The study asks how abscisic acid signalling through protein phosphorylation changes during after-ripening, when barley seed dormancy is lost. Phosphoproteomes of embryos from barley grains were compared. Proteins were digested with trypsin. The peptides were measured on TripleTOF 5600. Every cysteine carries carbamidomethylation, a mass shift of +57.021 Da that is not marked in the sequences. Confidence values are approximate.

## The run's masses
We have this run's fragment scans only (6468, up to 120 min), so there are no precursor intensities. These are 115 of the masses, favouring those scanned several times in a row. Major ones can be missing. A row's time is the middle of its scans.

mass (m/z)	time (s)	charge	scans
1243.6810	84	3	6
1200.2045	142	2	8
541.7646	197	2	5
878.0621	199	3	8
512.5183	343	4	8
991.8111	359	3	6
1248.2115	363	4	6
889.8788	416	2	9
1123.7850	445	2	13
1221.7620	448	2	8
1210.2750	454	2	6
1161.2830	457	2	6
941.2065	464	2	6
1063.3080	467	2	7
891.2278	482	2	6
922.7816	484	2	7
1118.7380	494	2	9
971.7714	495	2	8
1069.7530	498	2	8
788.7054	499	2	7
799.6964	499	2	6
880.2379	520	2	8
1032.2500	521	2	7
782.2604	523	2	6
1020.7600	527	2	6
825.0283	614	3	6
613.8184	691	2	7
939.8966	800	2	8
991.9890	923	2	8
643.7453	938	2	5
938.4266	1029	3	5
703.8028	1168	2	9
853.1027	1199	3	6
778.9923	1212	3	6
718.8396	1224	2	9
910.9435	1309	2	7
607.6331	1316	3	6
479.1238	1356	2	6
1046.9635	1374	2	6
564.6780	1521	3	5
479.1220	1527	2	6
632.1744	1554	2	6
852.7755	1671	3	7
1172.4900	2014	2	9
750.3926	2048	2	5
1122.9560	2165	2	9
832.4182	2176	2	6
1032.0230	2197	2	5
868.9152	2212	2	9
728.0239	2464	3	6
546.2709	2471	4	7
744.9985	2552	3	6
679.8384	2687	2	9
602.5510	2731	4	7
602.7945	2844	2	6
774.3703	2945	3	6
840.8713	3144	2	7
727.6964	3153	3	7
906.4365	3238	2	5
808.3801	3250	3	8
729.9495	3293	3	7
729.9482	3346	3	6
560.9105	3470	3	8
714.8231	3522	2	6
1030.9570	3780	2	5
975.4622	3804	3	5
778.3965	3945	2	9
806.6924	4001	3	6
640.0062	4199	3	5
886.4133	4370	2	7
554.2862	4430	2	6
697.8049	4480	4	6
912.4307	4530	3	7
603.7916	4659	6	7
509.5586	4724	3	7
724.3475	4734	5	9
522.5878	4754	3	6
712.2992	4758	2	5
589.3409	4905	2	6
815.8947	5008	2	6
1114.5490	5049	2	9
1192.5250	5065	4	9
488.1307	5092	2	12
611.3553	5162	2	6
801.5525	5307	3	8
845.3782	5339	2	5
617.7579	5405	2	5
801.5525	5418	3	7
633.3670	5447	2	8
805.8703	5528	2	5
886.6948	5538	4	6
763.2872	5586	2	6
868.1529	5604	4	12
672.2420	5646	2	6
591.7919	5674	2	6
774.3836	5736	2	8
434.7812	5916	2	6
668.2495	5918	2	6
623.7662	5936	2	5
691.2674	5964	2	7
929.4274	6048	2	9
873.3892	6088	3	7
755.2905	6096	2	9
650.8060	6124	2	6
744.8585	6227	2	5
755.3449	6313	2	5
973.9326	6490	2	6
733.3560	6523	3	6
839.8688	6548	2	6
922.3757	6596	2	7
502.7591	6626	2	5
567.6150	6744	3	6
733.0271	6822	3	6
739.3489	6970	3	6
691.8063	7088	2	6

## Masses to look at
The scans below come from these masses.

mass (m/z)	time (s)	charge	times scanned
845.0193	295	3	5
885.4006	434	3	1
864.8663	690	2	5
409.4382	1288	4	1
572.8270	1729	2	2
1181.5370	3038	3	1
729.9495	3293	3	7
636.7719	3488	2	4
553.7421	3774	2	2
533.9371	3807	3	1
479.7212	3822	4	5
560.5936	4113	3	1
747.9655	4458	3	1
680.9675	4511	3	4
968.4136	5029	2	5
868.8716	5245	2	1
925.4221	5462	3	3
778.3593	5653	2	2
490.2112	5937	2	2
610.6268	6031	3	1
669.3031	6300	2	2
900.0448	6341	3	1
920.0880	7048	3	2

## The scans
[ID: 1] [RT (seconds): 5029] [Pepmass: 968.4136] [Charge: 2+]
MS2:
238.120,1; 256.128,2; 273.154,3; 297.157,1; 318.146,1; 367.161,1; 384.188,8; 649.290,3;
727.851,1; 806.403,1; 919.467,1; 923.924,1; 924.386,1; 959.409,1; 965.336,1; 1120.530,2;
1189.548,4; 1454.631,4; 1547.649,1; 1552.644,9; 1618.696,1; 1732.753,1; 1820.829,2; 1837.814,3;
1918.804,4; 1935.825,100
Matches:
1) SPAQPPQREES(+79.97)PYANNA, 90%
Fragment annotation: 318.146 [y3] | 649.290 [y6] | 1552.644 [y13] | 256.128 [b3] | 384.188 [b4] | 1120.530 [b10] | 1547.649 [b13] | 1618.696 [b14] | 1732.753 [b15] | 727.851 [y13-H3PO4^2+] | 238.120 [b3-H2O] | 367.161 [b4-NH3] | 1189.548 [b11-H3PO4] | 959.409 [parent-H2O^2+] | 1935.825 [parent] | 297.157 [internal PAQ]

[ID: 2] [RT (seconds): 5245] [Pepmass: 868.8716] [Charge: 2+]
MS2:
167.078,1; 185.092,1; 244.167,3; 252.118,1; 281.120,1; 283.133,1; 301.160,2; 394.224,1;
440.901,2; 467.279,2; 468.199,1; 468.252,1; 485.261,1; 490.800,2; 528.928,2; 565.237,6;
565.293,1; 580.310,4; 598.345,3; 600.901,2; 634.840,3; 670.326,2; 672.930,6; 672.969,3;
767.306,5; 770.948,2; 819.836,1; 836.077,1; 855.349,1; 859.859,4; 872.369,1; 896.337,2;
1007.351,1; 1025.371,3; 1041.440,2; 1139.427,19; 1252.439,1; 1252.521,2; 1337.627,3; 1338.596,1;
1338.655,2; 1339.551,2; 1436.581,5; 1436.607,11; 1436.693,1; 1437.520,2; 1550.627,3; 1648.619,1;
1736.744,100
Matches:
1) VSNPSINEESDGPS(+79.97)PK, 98%
Fragment annotation: 244.167 [y2] | 565.237 [y5] | 767.306 [y7] | 896.337 [y8] | 1025.371 [y9] | 1139.427 [y10] | 1252.521 [y11] | 1339.551 [y12] | 1436.607 [y13] | 1550.627 [y14] | 1041.440 [y10-H3PO4] | 1338.596 [y13-H3PO4] | 580.310 [b6-H2O] | 859.859 [parent-H2O^2+] | 1736.744 [parent]

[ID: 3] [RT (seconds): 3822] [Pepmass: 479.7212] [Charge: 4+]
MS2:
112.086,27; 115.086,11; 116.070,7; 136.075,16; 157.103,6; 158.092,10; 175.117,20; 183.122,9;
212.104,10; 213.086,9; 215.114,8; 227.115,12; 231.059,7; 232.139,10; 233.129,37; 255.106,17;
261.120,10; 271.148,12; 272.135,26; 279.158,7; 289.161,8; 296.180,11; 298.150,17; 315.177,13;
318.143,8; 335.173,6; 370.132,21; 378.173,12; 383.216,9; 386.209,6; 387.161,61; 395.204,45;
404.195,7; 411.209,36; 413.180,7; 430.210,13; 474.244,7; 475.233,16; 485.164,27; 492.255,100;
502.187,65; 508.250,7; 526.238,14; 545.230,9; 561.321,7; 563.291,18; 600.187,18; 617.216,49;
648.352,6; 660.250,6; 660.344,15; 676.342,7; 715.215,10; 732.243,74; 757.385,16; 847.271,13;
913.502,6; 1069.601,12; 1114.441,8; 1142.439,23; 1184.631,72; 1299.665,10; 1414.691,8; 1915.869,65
Matches:
1) RDDDDDDRRPPAPYGR, 99%
Fragment annotation: 175.117 [y1] | 232.139 [y2] | 395.204 [y3] | 492.255 [y4] | 563.291 [y5] | 660.344 [y6] | 757.385 [y7] | 913.502 [y8] | 1069.601 [y9] | 1184.631 [y10] | 1299.665 [y11] | 1414.691 [y12] | 272.135 [b2] | 387.161 [b3] | 502.187 [b4] | 617.216 [b5] | 732.243 [b6] | 847.271 [b7] | 158.092 [y1-NH3] | 215.114 [y2-NH3] | 378.173 [y3-NH3] | 474.244 [y4-H2O] | 475.233 [y4-NH3] | 255.106 [b2-NH3] | 370.132 [b3-NH3] | 485.164 [b4-NH3] | 600.187 [b5-NH3] | 715.215 [b6-NH3] | 1142.439 [b9-NH3] | 1915.869 [parent] | 231.059 [internal DD] | 318.143 [internal PYG] | 112.086 [imm. R-NH3] | 136.075 [imm. Y]

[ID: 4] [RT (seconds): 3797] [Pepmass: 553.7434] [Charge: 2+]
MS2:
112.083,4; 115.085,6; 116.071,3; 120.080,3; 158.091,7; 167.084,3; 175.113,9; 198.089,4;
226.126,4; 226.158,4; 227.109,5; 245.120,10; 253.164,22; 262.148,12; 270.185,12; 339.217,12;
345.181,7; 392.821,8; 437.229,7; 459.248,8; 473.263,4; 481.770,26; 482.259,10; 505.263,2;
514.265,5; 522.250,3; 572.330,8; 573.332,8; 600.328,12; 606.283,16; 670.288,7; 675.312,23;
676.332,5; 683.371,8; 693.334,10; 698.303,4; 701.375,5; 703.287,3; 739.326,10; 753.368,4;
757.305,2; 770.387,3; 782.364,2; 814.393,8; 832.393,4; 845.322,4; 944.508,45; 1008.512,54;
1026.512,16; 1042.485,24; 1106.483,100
Matches:
1) LRS(+79.97)FNM(+15.99)SR, 98%
Fragment annotation: 262.148 [y2] | 670.288 [y5] | 698.303 [b5] | 845.322 [b6] | 158.091 [y1-NH3] | 245.120 [y2-NH3] | 739.326 [y6-H3PO4] | 253.164 [b2-NH3] | 339.217 [b3-H3PO4] | 600.328 [b5-H3PO4] | 1106.483 [parent] | 120.080 [imm. F]

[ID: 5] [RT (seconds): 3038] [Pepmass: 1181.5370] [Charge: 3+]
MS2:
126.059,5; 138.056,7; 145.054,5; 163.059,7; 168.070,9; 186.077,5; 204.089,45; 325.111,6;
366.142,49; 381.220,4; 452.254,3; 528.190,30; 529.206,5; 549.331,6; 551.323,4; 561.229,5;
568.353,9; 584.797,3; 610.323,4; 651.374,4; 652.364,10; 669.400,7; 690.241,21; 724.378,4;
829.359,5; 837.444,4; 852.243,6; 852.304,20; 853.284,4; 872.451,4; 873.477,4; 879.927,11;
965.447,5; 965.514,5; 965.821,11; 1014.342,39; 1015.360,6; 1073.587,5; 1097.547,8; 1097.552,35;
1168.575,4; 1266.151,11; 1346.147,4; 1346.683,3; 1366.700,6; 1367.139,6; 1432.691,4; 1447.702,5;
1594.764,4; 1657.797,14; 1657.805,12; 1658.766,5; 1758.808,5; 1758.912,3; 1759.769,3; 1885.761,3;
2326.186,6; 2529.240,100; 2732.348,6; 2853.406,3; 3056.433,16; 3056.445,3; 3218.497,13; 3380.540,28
Matches:
1) VAVAN(+1216.42)ITPGSM(+15.99)TAPYLNTQSFK, 90%
Fragment annotation: 381.220 [y3] | 610.323 [y5] | 837.444 [y7] | 1097.552 [y9] | 584.797 [y10^2+] | 1657.797 [y15] | 1758.808 [y16] | 879.927 [y16^2+] | 568.353 [b6] | 669.400 [b7] | 551.323 [b6-NH3] | 651.374 [b7-H2O] | 652.364 [b7-NH3] | 138.056 [HexNAc fragment] | 186.077 [HexNAc-H2O] | 204.089 [HexNAc] | 366.142 [HexHexNAc] | 528.190 [Hex2HexNAc] | 1447.702 [Y3^2+] | 2326.186 [Y0] | 2529.240 [Y1] | 2732.348 [Y2] | 3056.433 [Y4] | 3218.497 [Y5]

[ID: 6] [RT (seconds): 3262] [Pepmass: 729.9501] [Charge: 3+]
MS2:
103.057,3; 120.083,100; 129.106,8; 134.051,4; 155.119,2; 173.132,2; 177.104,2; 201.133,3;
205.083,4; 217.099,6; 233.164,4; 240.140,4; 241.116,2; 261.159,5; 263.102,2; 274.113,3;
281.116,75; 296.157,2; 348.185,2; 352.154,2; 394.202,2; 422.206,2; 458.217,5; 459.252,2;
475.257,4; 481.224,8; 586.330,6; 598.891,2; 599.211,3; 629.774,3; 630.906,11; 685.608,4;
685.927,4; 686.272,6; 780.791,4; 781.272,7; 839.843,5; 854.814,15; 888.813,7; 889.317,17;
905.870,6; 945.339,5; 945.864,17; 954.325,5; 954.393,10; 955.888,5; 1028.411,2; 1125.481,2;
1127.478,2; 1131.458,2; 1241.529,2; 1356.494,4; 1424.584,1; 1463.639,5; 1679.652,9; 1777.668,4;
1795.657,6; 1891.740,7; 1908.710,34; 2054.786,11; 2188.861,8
Matches:
1) KEEAKEES(+79.97)DDDM(+15.99)GFSLFD, 90%
Fragment annotation: 281.116 [y2] | 394.202 [y3] | 481.224 [y4] | 458.217 [b4] | 586.330 [b5] | 1356.494 [b11] | 780.791 [b13^2+] | 2054.786 [b17] | 263.102 [y2-H2O] | 240.140 [b2-H2O] | 241.116 [b2-NH3] | 629.774 [b11-H3PO4^2+] | 888.813 [b15-H2O^2+] | 889.317 [b15-NH3^2+] | 945.864 [b16-NH3^2+] | 120.083 [imm. F]

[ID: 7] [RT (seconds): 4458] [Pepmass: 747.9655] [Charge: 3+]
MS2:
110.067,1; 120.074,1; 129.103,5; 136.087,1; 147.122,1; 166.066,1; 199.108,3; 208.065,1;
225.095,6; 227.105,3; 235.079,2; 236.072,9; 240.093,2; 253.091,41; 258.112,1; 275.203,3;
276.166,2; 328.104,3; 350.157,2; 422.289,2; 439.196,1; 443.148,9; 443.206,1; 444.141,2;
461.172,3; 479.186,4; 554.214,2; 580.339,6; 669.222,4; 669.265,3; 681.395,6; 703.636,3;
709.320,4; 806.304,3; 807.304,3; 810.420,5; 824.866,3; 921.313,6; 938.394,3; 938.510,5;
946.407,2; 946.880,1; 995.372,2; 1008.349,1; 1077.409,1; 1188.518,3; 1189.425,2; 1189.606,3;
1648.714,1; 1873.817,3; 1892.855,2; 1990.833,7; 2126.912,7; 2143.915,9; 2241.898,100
Matches:
1) DHPEPDDDSS(+79.97)EQETGTFKK, 90%
2) DHPEPDDDS(+79.97)SEQETGTFKK, 5%
Fragment annotation (top candidate): 275.203 [y2] | 580.339 [y5] | 681.395 [y6] | 810.420 [y7] | 938.510 [y8] | 946.880 [y16^2+] | 253.091 [b2] | 479.186 [b4] | 240.093 [b4^2+] | 806.304 [b7] | 921.313 [b8] | 461.172 [b8^2+] | 1008.349 [b9] | 129.103 [y1-H2O] | 946.407 [y17-H3PO4^2+] | 235.079 [b2-H2O] | 225.095 [a2]

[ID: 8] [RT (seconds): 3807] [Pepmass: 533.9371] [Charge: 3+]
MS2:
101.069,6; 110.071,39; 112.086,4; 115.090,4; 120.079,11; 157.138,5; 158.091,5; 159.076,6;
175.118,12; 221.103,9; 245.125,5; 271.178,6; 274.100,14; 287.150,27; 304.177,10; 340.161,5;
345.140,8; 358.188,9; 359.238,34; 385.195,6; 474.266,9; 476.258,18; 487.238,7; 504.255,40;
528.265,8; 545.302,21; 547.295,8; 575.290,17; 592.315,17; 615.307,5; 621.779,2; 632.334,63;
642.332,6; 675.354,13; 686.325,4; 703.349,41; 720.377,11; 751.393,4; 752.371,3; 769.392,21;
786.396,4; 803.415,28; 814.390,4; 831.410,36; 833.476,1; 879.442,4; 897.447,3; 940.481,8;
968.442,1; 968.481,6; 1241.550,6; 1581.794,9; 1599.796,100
Matches:
1) FRAEAQQHSADAIR, 99%
Fragment annotation: 175.118 [y1] | 359.238 [y3] | 474.266 [y4] | 545.302 [y5] | 632.334 [y6] | 769.392 [y7] | 385.195 [y7^2+] | 897.447 [y8] | 304.177 [b2] | 504.255 [b4] | 575.290 [b5] | 703.349 [b6] | 831.410 [b7] | 968.481 [b8] | 1241.550 [b11] | 158.091 [y1-NH3] | 271.178 [y2-NH3] | 615.307 [y6-NH3] | 751.393 [y7-H2O] | 752.371 [y7-NH3] | 879.442 [y8-H2O] | 287.150 [b2-NH3] | 358.188 [b3-NH3] | 686.325 [b6-NH3] | 814.390 [b7-NH3] | 476.258 [a4] | 547.295 [a5] | 675.354 [a6] | 803.415 [a7] | 1599.796 [parent] | 159.076 [internal SA] | 274.100 [internal SAD] | 345.140 [internal SADA] | 101.069 [imm. Q] | 110.071 [imm. H] | 112.086 [imm. R-NH3] | 120.079 [imm. F]

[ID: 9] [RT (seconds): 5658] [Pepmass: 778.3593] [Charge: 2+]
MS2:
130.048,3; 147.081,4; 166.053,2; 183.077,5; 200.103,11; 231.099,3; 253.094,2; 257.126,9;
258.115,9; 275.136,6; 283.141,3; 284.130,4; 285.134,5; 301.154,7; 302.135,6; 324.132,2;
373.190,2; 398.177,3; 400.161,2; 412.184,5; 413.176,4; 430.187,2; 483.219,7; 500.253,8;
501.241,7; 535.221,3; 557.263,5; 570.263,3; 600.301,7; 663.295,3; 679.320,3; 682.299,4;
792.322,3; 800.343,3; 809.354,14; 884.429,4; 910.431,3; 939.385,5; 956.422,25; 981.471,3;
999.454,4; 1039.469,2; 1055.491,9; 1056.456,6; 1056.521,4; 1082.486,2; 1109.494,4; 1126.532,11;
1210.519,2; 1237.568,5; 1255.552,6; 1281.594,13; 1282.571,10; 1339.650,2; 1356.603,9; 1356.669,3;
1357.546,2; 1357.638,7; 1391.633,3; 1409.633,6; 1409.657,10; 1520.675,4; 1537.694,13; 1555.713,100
Matches:
1) AQTEAVFHDGPQQQ, 99%
Fragment annotation: 275.136 [y2] | 500.253 [y4] | 557.263 [y5] | 809.354 [y7] | 956.422 [y8] | 1055.491 [y9] | 1126.532 [y10] | 1255.552 [y11] | 1356.603 [y12] | 200.103 [b2] | 301.154 [b3] | 430.187 [b4] | 600.301 [b6] | 884.429 [b8] | 999.454 [b9] | 1056.456 [b10] | 1281.594 [b12] | 1409.633 [b13] | 130.048 [y1-NH3] | 257.126 [y2-H2O] | 792.322 [y7-NH3] | 939.385 [y8-NH3] | 1109.494 [y10-NH3] | 1237.568 [y11-H2O] | 183.077 [b2-NH3] | 283.141 [b3-H2O] | 412.184 [b4-H2O] | 483.219 [b5-H2O] | 1391.633 [b13-H2O] | 1555.713 [parent] | 231.099 [internal TE] | 253.094 [internal HD] | 285.134 [internal FH] | 302.135 [internal TEA] | 400.161 [internal FHD]

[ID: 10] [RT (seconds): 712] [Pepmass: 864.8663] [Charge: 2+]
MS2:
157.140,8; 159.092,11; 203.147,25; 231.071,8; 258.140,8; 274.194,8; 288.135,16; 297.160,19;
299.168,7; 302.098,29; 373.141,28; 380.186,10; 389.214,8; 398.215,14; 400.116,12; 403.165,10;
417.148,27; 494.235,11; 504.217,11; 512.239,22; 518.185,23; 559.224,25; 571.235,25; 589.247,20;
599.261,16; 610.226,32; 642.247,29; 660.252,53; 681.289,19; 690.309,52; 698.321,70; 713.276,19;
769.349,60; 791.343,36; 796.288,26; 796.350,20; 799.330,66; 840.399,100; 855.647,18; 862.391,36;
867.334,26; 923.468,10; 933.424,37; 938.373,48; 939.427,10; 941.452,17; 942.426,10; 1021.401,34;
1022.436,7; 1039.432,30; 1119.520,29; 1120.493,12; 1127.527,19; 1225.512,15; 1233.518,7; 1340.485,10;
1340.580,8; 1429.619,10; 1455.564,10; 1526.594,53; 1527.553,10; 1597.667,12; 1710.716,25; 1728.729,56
Matches:
1) VGS(+79.97)ATNWAATWDDAAI, 65%
2) VGSAT(+79.97)NWAATWDDAAI, 35%
Fragment annotation (top candidate): 690.309 [y6] | 791.343 [y7] | 862.391 [y8] | 933.424 [y9] | 1119.520 [y10] | 610.226 [b6] | 796.288 [b7] | 867.334 [b8] | 938.373 [b9] | 1039.432 [b10] | 1225.512 [b11] | 1455.564 [b13] | 1526.594 [b14] | 297.160 [b4-H3PO4] | 512.239 [b6-H3PO4] | 698.321 [b7-H3PO4] | 769.349 [b8-H3PO4] | 840.399 [b9-H3PO4] | 941.452 [b10-H3PO4] | 1021.401 [b10-H2O] | 1127.527 [b11-H3PO4] | 1728.729 [parent] | 288.135 [internal TW] | 302.098 [internal DDA] | 518.185 [internal TWDD] | 159.092 [imm. W]

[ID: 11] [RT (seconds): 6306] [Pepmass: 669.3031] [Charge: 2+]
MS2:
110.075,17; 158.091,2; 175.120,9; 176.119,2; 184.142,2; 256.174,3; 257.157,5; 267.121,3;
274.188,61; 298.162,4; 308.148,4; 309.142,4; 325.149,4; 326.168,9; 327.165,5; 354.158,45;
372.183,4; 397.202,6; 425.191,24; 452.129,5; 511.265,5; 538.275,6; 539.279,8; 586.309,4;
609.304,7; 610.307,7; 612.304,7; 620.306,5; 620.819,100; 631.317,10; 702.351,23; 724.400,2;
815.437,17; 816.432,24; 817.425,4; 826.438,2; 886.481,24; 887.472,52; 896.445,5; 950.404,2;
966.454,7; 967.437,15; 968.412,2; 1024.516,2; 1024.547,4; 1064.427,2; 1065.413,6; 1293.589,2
Matches:
1) S(+79.97)FHALANQDVR, 99%
Fragment annotation: 175.120 [y1] | 274.188 [y2] | 631.317 [y5] | 702.351 [y6] | 815.437 [y7] | 886.481 [y8] | 452.129 [b3] | 1064.427 [b9] | 158.091 [y1-NH3] | 257.157 [y2-NH3] | 372.183 [y3-NH3] | 354.158 [b3-H3PO4] | 425.191 [b4-H3PO4] | 538.275 [b5-H3PO4] | 609.304 [b6-H3PO4] | 966.454 [b9-H3PO4] | 620.306 [parent-H3PO4^2+]

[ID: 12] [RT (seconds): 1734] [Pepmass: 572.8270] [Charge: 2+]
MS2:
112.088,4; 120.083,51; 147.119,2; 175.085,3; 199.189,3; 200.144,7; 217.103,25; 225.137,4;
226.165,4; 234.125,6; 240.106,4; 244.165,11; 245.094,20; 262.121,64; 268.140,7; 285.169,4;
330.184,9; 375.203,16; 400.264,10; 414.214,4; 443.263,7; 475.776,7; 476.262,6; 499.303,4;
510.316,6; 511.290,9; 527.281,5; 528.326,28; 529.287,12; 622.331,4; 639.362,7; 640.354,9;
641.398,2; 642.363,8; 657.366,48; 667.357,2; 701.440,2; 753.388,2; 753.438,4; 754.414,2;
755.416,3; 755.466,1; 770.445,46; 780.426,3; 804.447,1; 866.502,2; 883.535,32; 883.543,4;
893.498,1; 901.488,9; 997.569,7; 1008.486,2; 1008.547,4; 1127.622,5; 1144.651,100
Matches:
1) FNILNLWPK, 99%
Fragment annotation: 244.165 [y2] | 657.366 [y5] | 770.445 [y6] | 883.543 [y7] | 997.569 [y8] | 499.303 [y8^2+] | 262.121 [b2] | 375.203 [b3] | 901.488 [b7] | 640.354 [y5-NH3] | 753.438 [y6-NH3] | 866.502 [y7-NH3] | 245.094 [b2-NH3] | 234.125 [a2] | 1144.651 [parent] | 414.214 [internal NLW] | 120.083 [imm. F]

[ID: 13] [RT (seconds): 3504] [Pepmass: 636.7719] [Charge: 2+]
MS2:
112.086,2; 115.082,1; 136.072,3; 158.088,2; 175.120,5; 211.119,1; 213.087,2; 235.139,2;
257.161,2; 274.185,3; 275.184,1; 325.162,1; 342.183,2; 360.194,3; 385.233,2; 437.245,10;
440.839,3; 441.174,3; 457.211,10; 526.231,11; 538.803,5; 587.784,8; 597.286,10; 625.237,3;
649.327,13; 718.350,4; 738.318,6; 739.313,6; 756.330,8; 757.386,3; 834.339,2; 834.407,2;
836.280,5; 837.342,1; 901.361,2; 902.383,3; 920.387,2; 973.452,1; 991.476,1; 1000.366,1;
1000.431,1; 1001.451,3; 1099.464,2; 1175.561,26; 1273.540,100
Matches:
1) GGARDS(+79.97)PDYVR, 99%
Fragment annotation: 175.120 [y1] | 274.185 [y2] | 437.245 [y3] | 649.327 [y5] | 342.183 [b4] | 457.211 [b5] | 836.280 [b8] | 257.161 [y2-NH3] | 718.350 [y6-H3PO4] | 325.162 [b4-NH3] | 526.231 [b6-H3PO4] | 738.318 [b8-H3PO4] | 901.361 [b9-H3PO4] | 1000.431 [b10-H3PO4] | 158.088 [a3] | 587.784 [parent-H3PO4^2+] | 112.086 [imm. R-NH3] | 136.072 [imm. Y]

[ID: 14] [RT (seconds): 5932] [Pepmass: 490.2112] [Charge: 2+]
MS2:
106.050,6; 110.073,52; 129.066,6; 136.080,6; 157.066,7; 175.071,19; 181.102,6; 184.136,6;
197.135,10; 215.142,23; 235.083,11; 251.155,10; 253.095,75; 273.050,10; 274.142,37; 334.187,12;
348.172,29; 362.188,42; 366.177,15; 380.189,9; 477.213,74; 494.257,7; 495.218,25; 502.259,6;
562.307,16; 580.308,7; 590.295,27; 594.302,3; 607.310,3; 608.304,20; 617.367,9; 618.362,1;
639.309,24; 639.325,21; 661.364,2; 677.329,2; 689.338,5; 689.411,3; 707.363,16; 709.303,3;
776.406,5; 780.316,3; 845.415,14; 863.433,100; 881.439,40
Matches:
1) ELHDIVS(+79.97)S, 80%
2) ELHDIVSS(+79.97), 20%
Fragment annotation (top candidate): 106.050 [y1] | 273.050 [y2] | 380.189 [b3] | 495.218 [b4] | 608.304 [b5] | 707.363 [b6] | 175.071 [y2-H3PO4] | 274.142 [y3-H3PO4] | 502.259 [y5-H3PO4] | 639.309 [y6-H3PO4] | 362.188 [b3-H2O] | 477.213 [b4-H2O] | 590.295 [b5-H2O] | 776.406 [b7-H3PO4] | 215.142 [a2] | 580.308 [a5] | 366.177 [internal LHD] | 110.073 [imm. H]

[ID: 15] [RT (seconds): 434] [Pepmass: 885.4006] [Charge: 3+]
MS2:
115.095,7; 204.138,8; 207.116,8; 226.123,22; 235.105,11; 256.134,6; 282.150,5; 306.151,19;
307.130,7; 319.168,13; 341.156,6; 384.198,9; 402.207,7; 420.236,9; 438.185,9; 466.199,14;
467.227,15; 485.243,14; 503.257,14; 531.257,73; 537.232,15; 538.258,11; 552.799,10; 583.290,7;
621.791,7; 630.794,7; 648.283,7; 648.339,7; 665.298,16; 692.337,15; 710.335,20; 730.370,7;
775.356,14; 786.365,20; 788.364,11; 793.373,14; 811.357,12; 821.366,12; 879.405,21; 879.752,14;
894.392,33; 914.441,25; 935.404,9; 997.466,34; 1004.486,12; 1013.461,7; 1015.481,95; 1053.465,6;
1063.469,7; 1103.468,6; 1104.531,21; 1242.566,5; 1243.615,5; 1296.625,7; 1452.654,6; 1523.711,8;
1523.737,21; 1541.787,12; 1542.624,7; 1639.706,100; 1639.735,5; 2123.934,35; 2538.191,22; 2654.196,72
Matches:
1) YAAPQPGTGATPPSSS(+79.97)PLTQQAM(+15.99)DGK, 85%
2) YAAPQPGTGATPPSS(+79.97)SPLTQQAM(+15.99)DGK, 10%
Fragment annotation (top candidate): 204.138 [y2] | 466.199 [y4] | 537.232 [y5] | 665.298 [y6] | 894.392 [y8] | 1104.531 [y10] | 1542.624 [y14] | 1639.706 [y15] | 2123.934 [y21] | 235.105 [b2] | 531.257 [b5] | 786.365 [b8] | 914.441 [b10] | 1015.481 [b11] | 1296.625 [b14] | 775.356 [y7-H2O] | 630.794 [y12-H3PO4^2+] | 811.357 [y15-H2O^2+] | 1013.461 [y21-H3PO4^2+] | 1053.465 [y21-H2O^2+] | 997.466 [b11-H2O] | 1452.654 [b16-H3PO4] | 207.116 [a2] | 879.405 [parent-H2O^3+] | 2654.196 [parent]

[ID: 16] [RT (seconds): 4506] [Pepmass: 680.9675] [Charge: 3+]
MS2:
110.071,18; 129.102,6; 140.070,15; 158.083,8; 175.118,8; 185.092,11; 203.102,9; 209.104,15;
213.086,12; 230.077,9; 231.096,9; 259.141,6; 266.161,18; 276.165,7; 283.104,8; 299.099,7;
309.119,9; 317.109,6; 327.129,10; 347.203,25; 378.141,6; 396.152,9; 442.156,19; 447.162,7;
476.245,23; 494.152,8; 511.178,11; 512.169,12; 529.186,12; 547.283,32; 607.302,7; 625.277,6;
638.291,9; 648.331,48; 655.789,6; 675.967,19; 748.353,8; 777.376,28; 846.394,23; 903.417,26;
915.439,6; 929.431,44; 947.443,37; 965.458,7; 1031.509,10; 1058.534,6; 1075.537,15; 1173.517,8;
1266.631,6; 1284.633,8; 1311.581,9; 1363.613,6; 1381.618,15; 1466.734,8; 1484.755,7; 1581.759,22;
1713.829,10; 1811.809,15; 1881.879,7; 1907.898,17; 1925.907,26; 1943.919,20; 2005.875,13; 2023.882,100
Matches:
1) ETNDSLAHKTS(+79.97)ETAEATR, 95%
Fragment annotation: 175.118 [y1] | 276.165 [y2] | 347.203 [y3] | 476.245 [y4] | 547.283 [y5] | 648.331 [y6] | 777.376 [y7] | 1173.517 [y10] | 655.789 [y11^2+] | 1381.618 [y12] | 231.096 [b2] | 259.141 [y2-NH3] | 846.394 [y8-H3PO4] | 947.443 [y9-H3PO4] | 1075.537 [y10-H3PO4] | 1363.613 [y12-H2O] | 213.086 [b2-H2O] | 327.129 [b3-H2O] | 442.156 [b4-H2O] | 529.186 [b5-H2O] | 203.102 [a2] | 299.099 [internal NDS-H2O] | 317.109 [internal NDS] | 110.071 [imm. H]

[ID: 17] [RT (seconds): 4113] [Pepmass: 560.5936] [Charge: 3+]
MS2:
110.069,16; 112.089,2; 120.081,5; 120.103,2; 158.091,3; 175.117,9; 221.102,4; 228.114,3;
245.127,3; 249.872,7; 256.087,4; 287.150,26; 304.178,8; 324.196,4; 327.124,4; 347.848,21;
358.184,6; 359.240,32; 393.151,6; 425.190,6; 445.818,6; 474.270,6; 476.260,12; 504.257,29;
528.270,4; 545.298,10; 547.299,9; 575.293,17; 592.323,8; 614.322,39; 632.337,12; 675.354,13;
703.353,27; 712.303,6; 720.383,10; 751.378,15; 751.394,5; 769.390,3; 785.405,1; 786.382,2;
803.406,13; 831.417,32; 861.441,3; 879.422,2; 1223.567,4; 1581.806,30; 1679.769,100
Compared with scan 8, the neutral mass is about 79.97 Da heavier. Recurring here: that scan's b4, b5, b6, b7, y1, y3, y4 and y5. Moved by the same mass, divided by the ion's charge: scan 8's y6 to 712.303, y7^2+ to 425.190.
Matches:
1) FRAEAQQHS(+79.97)ADAIR, 99%
Fragment annotation: 175.117 [y1] | 359.240 [y3] | 474.270 [y4] | 545.298 [y5] | 712.303 [y6] | 425.190 [y7^2+] | 304.178 [b2] | 504.257 [b4] | 575.293 [b5] | 703.353 [b6] | 831.417 [b7] | 158.091 [y1-NH3] | 528.270 [y5-NH3] | 614.322 [y6-H3PO4] | 751.378 [y7-H3PO4] | 287.150 [b2-NH3] | 358.184 [b3-NH3] | 1223.567 [b11-H3PO4] | 476.260 [a4] | 547.299 [a5] | 675.354 [a6] | 1679.769 [parent] | 110.069 [imm. H] | 120.081 [imm. F]

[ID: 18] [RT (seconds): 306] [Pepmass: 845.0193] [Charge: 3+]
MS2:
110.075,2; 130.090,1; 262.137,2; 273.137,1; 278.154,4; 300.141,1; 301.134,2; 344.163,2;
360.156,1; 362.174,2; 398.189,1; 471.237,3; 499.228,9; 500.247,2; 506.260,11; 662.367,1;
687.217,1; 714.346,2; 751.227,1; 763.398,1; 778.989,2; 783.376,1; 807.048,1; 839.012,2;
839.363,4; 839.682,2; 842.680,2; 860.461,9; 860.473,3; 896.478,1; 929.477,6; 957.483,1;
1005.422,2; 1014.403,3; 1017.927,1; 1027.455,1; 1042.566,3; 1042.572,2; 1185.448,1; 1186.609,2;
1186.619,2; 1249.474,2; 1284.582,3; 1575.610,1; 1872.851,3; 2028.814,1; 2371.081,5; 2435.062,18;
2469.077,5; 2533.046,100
Matches:
1) TPYHPM(+15.99)M(+15.99)DEDGSLS(+79.97)PTRPFDK, 99%
Fragment annotation: 262.137 [y2] | 506.260 [y4] | 662.367 [y5] | 763.398 [y6] | 860.461 [y7] | 1027.455 [y8] | 1284.582 [y11] | 1017.927 [y17^2+] | 778.989 [y19^3+] | 362.174 [b3] | 499.228 [b4] | 1249.474 [b10] | 1014.403 [b17^2+] | 929.477 [y8-H3PO4] | 1042.566 [y9-H3PO4] | 1186.619 [y11-H3PO4] | 344.163 [b3-H2O] | 1575.610 [b14-H3PO4] | 1185.448 [b20-NH3^2+] | 471.237 [a4] | 839.012 [parent-H2O^3+] | 2533.046 [parent] | 360.156 [internal PFD] | 751.227 [internal PM(+15.99)M(+15.99)DED]

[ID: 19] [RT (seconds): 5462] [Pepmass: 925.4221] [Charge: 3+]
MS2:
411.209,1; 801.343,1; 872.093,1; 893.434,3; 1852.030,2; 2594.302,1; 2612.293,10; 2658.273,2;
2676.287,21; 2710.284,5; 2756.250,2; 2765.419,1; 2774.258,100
Matches:
1) RNAS(+79.97)TSSDM(+15.99)SSLASQGTPSNSAPLRR, 15%
2) RNASTSSDM(+15.99)SSLASQGTPSNS(+79.97)APLRR, 10%
3) RNASTS(+79.97)SDM(+15.99)SSLASQGTPSNSAPLRR, 5%
4) RNASTSS(+79.97)DM(+15.99)SSLASQGTPSNSAPLRR, 5%
5) something else, 65%
Fragment annotation (top candidate): 411.209 [b4-H3PO4] | 801.343 [b8-H3PO4] | 2774.258 [parent]

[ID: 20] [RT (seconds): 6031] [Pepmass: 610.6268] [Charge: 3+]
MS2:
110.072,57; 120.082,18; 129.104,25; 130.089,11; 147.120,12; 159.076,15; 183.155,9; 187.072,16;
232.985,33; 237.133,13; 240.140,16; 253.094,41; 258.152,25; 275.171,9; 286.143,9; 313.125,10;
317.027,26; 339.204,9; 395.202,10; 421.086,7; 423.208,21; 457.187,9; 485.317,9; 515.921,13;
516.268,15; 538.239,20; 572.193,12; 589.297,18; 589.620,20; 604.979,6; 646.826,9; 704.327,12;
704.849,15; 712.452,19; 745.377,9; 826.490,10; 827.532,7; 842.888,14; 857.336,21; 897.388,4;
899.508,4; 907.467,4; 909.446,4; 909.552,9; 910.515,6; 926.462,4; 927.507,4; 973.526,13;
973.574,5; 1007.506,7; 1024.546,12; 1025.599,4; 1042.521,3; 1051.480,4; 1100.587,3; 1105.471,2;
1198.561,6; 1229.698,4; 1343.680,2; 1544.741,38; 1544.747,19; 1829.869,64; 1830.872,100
Matches:
1) DAVHDGFDM(+15.99)NARPLQK, 99%
Fragment annotation: 275.171 [y2] | 485.317 [y4] | 712.452 [y6] | 826.490 [y7] | 973.526 [y8] | 646.826 [y11^2+] | 704.327 [y12^2+] | 1544.741 [y13] | 187.072 [b2] | 286.143 [b3] | 857.336 [b8] | 130.089 [y1-NH3] | 1343.680 [y12-CH4SO] | 159.076 [a2] | 589.297 [parent-CH4SO^3+] | 1829.869 [parent] | 339.204 [internal PLQ] | 457.187 [internal HDGF] | 110.072 [imm. H] | 120.082 [imm. F] | 1830.872 [parent iso1]

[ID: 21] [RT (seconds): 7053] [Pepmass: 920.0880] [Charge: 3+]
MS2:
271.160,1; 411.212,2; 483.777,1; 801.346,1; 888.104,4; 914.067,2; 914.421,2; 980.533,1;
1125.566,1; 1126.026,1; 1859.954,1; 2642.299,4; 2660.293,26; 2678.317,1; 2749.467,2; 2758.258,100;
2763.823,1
Matches:
1) RNAS(+79.97)TSSDMSSLASQGTPSNSAPLRR, 25%
2) RNASTS(+79.97)SDMSSLASQGTPSNSAPLRR, 10%
3) RNASTSS(+79.97)DMSSLASQGTPSNSAPLRR, 10%
4) RNAST(+79.97)SSDMSSLASQGTPSNSAPLRR, 5%
5) something else, 50%
Fragment annotation (top candidate): 1859.954 [y18] | 980.533 [y9-NH3] | 411.212 [b4-H3PO4] | 801.346 [b8-H3PO4] | 914.421 [parent-NH3^3+] | 2758.258 [parent]

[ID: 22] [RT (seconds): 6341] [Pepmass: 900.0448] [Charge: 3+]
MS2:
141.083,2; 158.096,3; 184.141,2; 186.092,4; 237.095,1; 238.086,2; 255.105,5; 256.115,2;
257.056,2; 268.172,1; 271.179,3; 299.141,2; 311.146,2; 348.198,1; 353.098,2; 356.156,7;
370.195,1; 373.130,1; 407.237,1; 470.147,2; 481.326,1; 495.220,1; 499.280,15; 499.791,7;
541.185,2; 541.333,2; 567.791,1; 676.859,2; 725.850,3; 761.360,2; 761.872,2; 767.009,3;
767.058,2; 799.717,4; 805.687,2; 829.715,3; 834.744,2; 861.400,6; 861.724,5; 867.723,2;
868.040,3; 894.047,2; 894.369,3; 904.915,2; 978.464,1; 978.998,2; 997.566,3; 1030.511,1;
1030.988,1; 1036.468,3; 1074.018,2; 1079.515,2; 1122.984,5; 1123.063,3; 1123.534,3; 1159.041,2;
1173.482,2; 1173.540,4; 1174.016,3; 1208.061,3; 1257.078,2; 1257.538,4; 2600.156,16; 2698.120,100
Matches:
1) NAS(+79.97)TSSDM(+15.99)SSLASQGT(+79.97)PSNSAPLRR, 45%
2) NAS(+79.97)TSSDM(+15.99)SSLAS(+79.97)QGTPSNSAPLRR, 30%
3) NAST(+79.97)SSDM(+15.99)SSLASQGT(+79.97)PSNSAPLRR, 5%
4) NAST(+79.97)SSDM(+15.99)SSLAS(+79.97)QGTPSNSAPLRR, 5%
5) something else, 15%
Fragment annotation (top candidate): 271.179 [y4^2+] | 407.237 [y7^2+] | 997.566 [y9] | 499.280 [y9^2+] | 725.850 [y13^2+] | 761.360 [y14^2+] | 978.464 [y18^2+] | 1122.984 [y21^2+] | 1173.540 [y22^2+] | 676.859 [y13-H3PO4^2+] | 1030.511 [y20-H3PO4^2+] | 1074.018 [y21-H3PO4^2+] | 255.105 [b3-H3PO4] | 356.156 [b4-H3PO4] | 158.096 [a2] | 894.047 [parent-H2O^3+] | 894.369 [parent-NH3^3+] | 2698.120 [parent]

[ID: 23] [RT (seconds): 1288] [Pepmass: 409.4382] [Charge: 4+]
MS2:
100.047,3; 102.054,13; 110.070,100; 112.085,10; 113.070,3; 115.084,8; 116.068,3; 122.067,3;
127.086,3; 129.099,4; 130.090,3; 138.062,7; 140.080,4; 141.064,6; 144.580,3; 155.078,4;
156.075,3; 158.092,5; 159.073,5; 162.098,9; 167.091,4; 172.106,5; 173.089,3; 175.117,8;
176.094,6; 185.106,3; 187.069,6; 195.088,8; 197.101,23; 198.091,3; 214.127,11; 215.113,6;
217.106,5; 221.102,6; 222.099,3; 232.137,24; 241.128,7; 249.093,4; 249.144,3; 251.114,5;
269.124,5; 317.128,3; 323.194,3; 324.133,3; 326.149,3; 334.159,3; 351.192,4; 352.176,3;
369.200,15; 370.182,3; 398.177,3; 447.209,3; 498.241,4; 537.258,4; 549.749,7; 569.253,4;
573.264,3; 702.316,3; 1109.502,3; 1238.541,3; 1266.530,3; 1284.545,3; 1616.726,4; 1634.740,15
Matches:
1) GRHGEGEREEEHGR, 99%
Fragment annotation: 175.117 [y1] | 232.137 [y2] | 369.200 [y3] | 185.106 [y3^2+] | 498.241 [y4] | 549.749 [y9^2+] | 1284.545 [y11] | 214.127 [b2] | 351.192 [b3] | 537.258 [b5] | 569.253 [b10^2+] | 1266.530 [b11] | 702.316 [b12^2+] | 158.092 [y1-NH3] | 215.113 [y2-NH3] | 352.176 [y3-NH3] | 197.101 [b2-NH3] | 334.159 [b3-NH3] | 167.091 [b3-H2O^2+] | 323.194 [a3] | 1238.541 [a11] | 1634.740 [parent] | 195.088 [internal HG] | 324.133 [internal HGE] | 102.054 [imm. E] | 110.070 [imm. H]

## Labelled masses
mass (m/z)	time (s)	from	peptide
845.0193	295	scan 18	TPYHPM(+15.99)M(+15.99)DEDGSLS(+79.97)PTRPFDK
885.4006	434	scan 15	YAAPQPGTGATPPSSS(+79.97)PLTQQAM(+15.99)DGK (site uncertain)
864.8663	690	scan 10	VGS(+79.97)ATNWAATWDDAAI (site uncertain)
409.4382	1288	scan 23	GRHGEGEREEEHGR
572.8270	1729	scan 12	FNILNLWPK
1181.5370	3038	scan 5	VAVAN(+1216.42)ITPGSM(+15.99)TAPYLNTQSFK
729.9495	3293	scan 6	KEEAKEES(+79.97)DDDM(+15.99)GFSLFD
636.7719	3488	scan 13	GGARDS(+79.97)PDYVR
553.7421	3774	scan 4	LRS(+79.97)FNM(+15.99)SR
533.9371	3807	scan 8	FRAEAQQHSADAIR
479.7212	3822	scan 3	RDDDDDDRRPPAPYGR
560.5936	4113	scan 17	FRAEAQQHS(+79.97)ADAIR
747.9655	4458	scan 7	DHPEPDDDSS(+79.97)EQETGTFKK (site uncertain)
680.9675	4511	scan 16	ETNDSLAHKTS(+79.97)ETAEATR
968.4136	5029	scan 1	SPAQPPQREES(+79.97)PYANNA
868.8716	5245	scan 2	VSNPSINEESDGPS(+79.97)PK
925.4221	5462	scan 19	RNAS(+79.97)TSSDM(+15.99)SSLASQGTPSNSAPLRR (only a guess)
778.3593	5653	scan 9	AQTEAVFHDGPQQQ
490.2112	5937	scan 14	ELHDIVS(+79.97)S (site uncertain)
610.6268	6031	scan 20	DAVHDGFDM(+15.99)NARPLQK
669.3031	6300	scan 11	S(+79.97)FHALANQDVR
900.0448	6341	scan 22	NAS(+79.97)TSSDM(+15.99)SSLASQGT(+79.97)PSNSAPLRR (site uncertain)
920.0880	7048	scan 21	RNAS(+79.97)TSSDMSSLASQGTPSNSAPLRR (only a guess)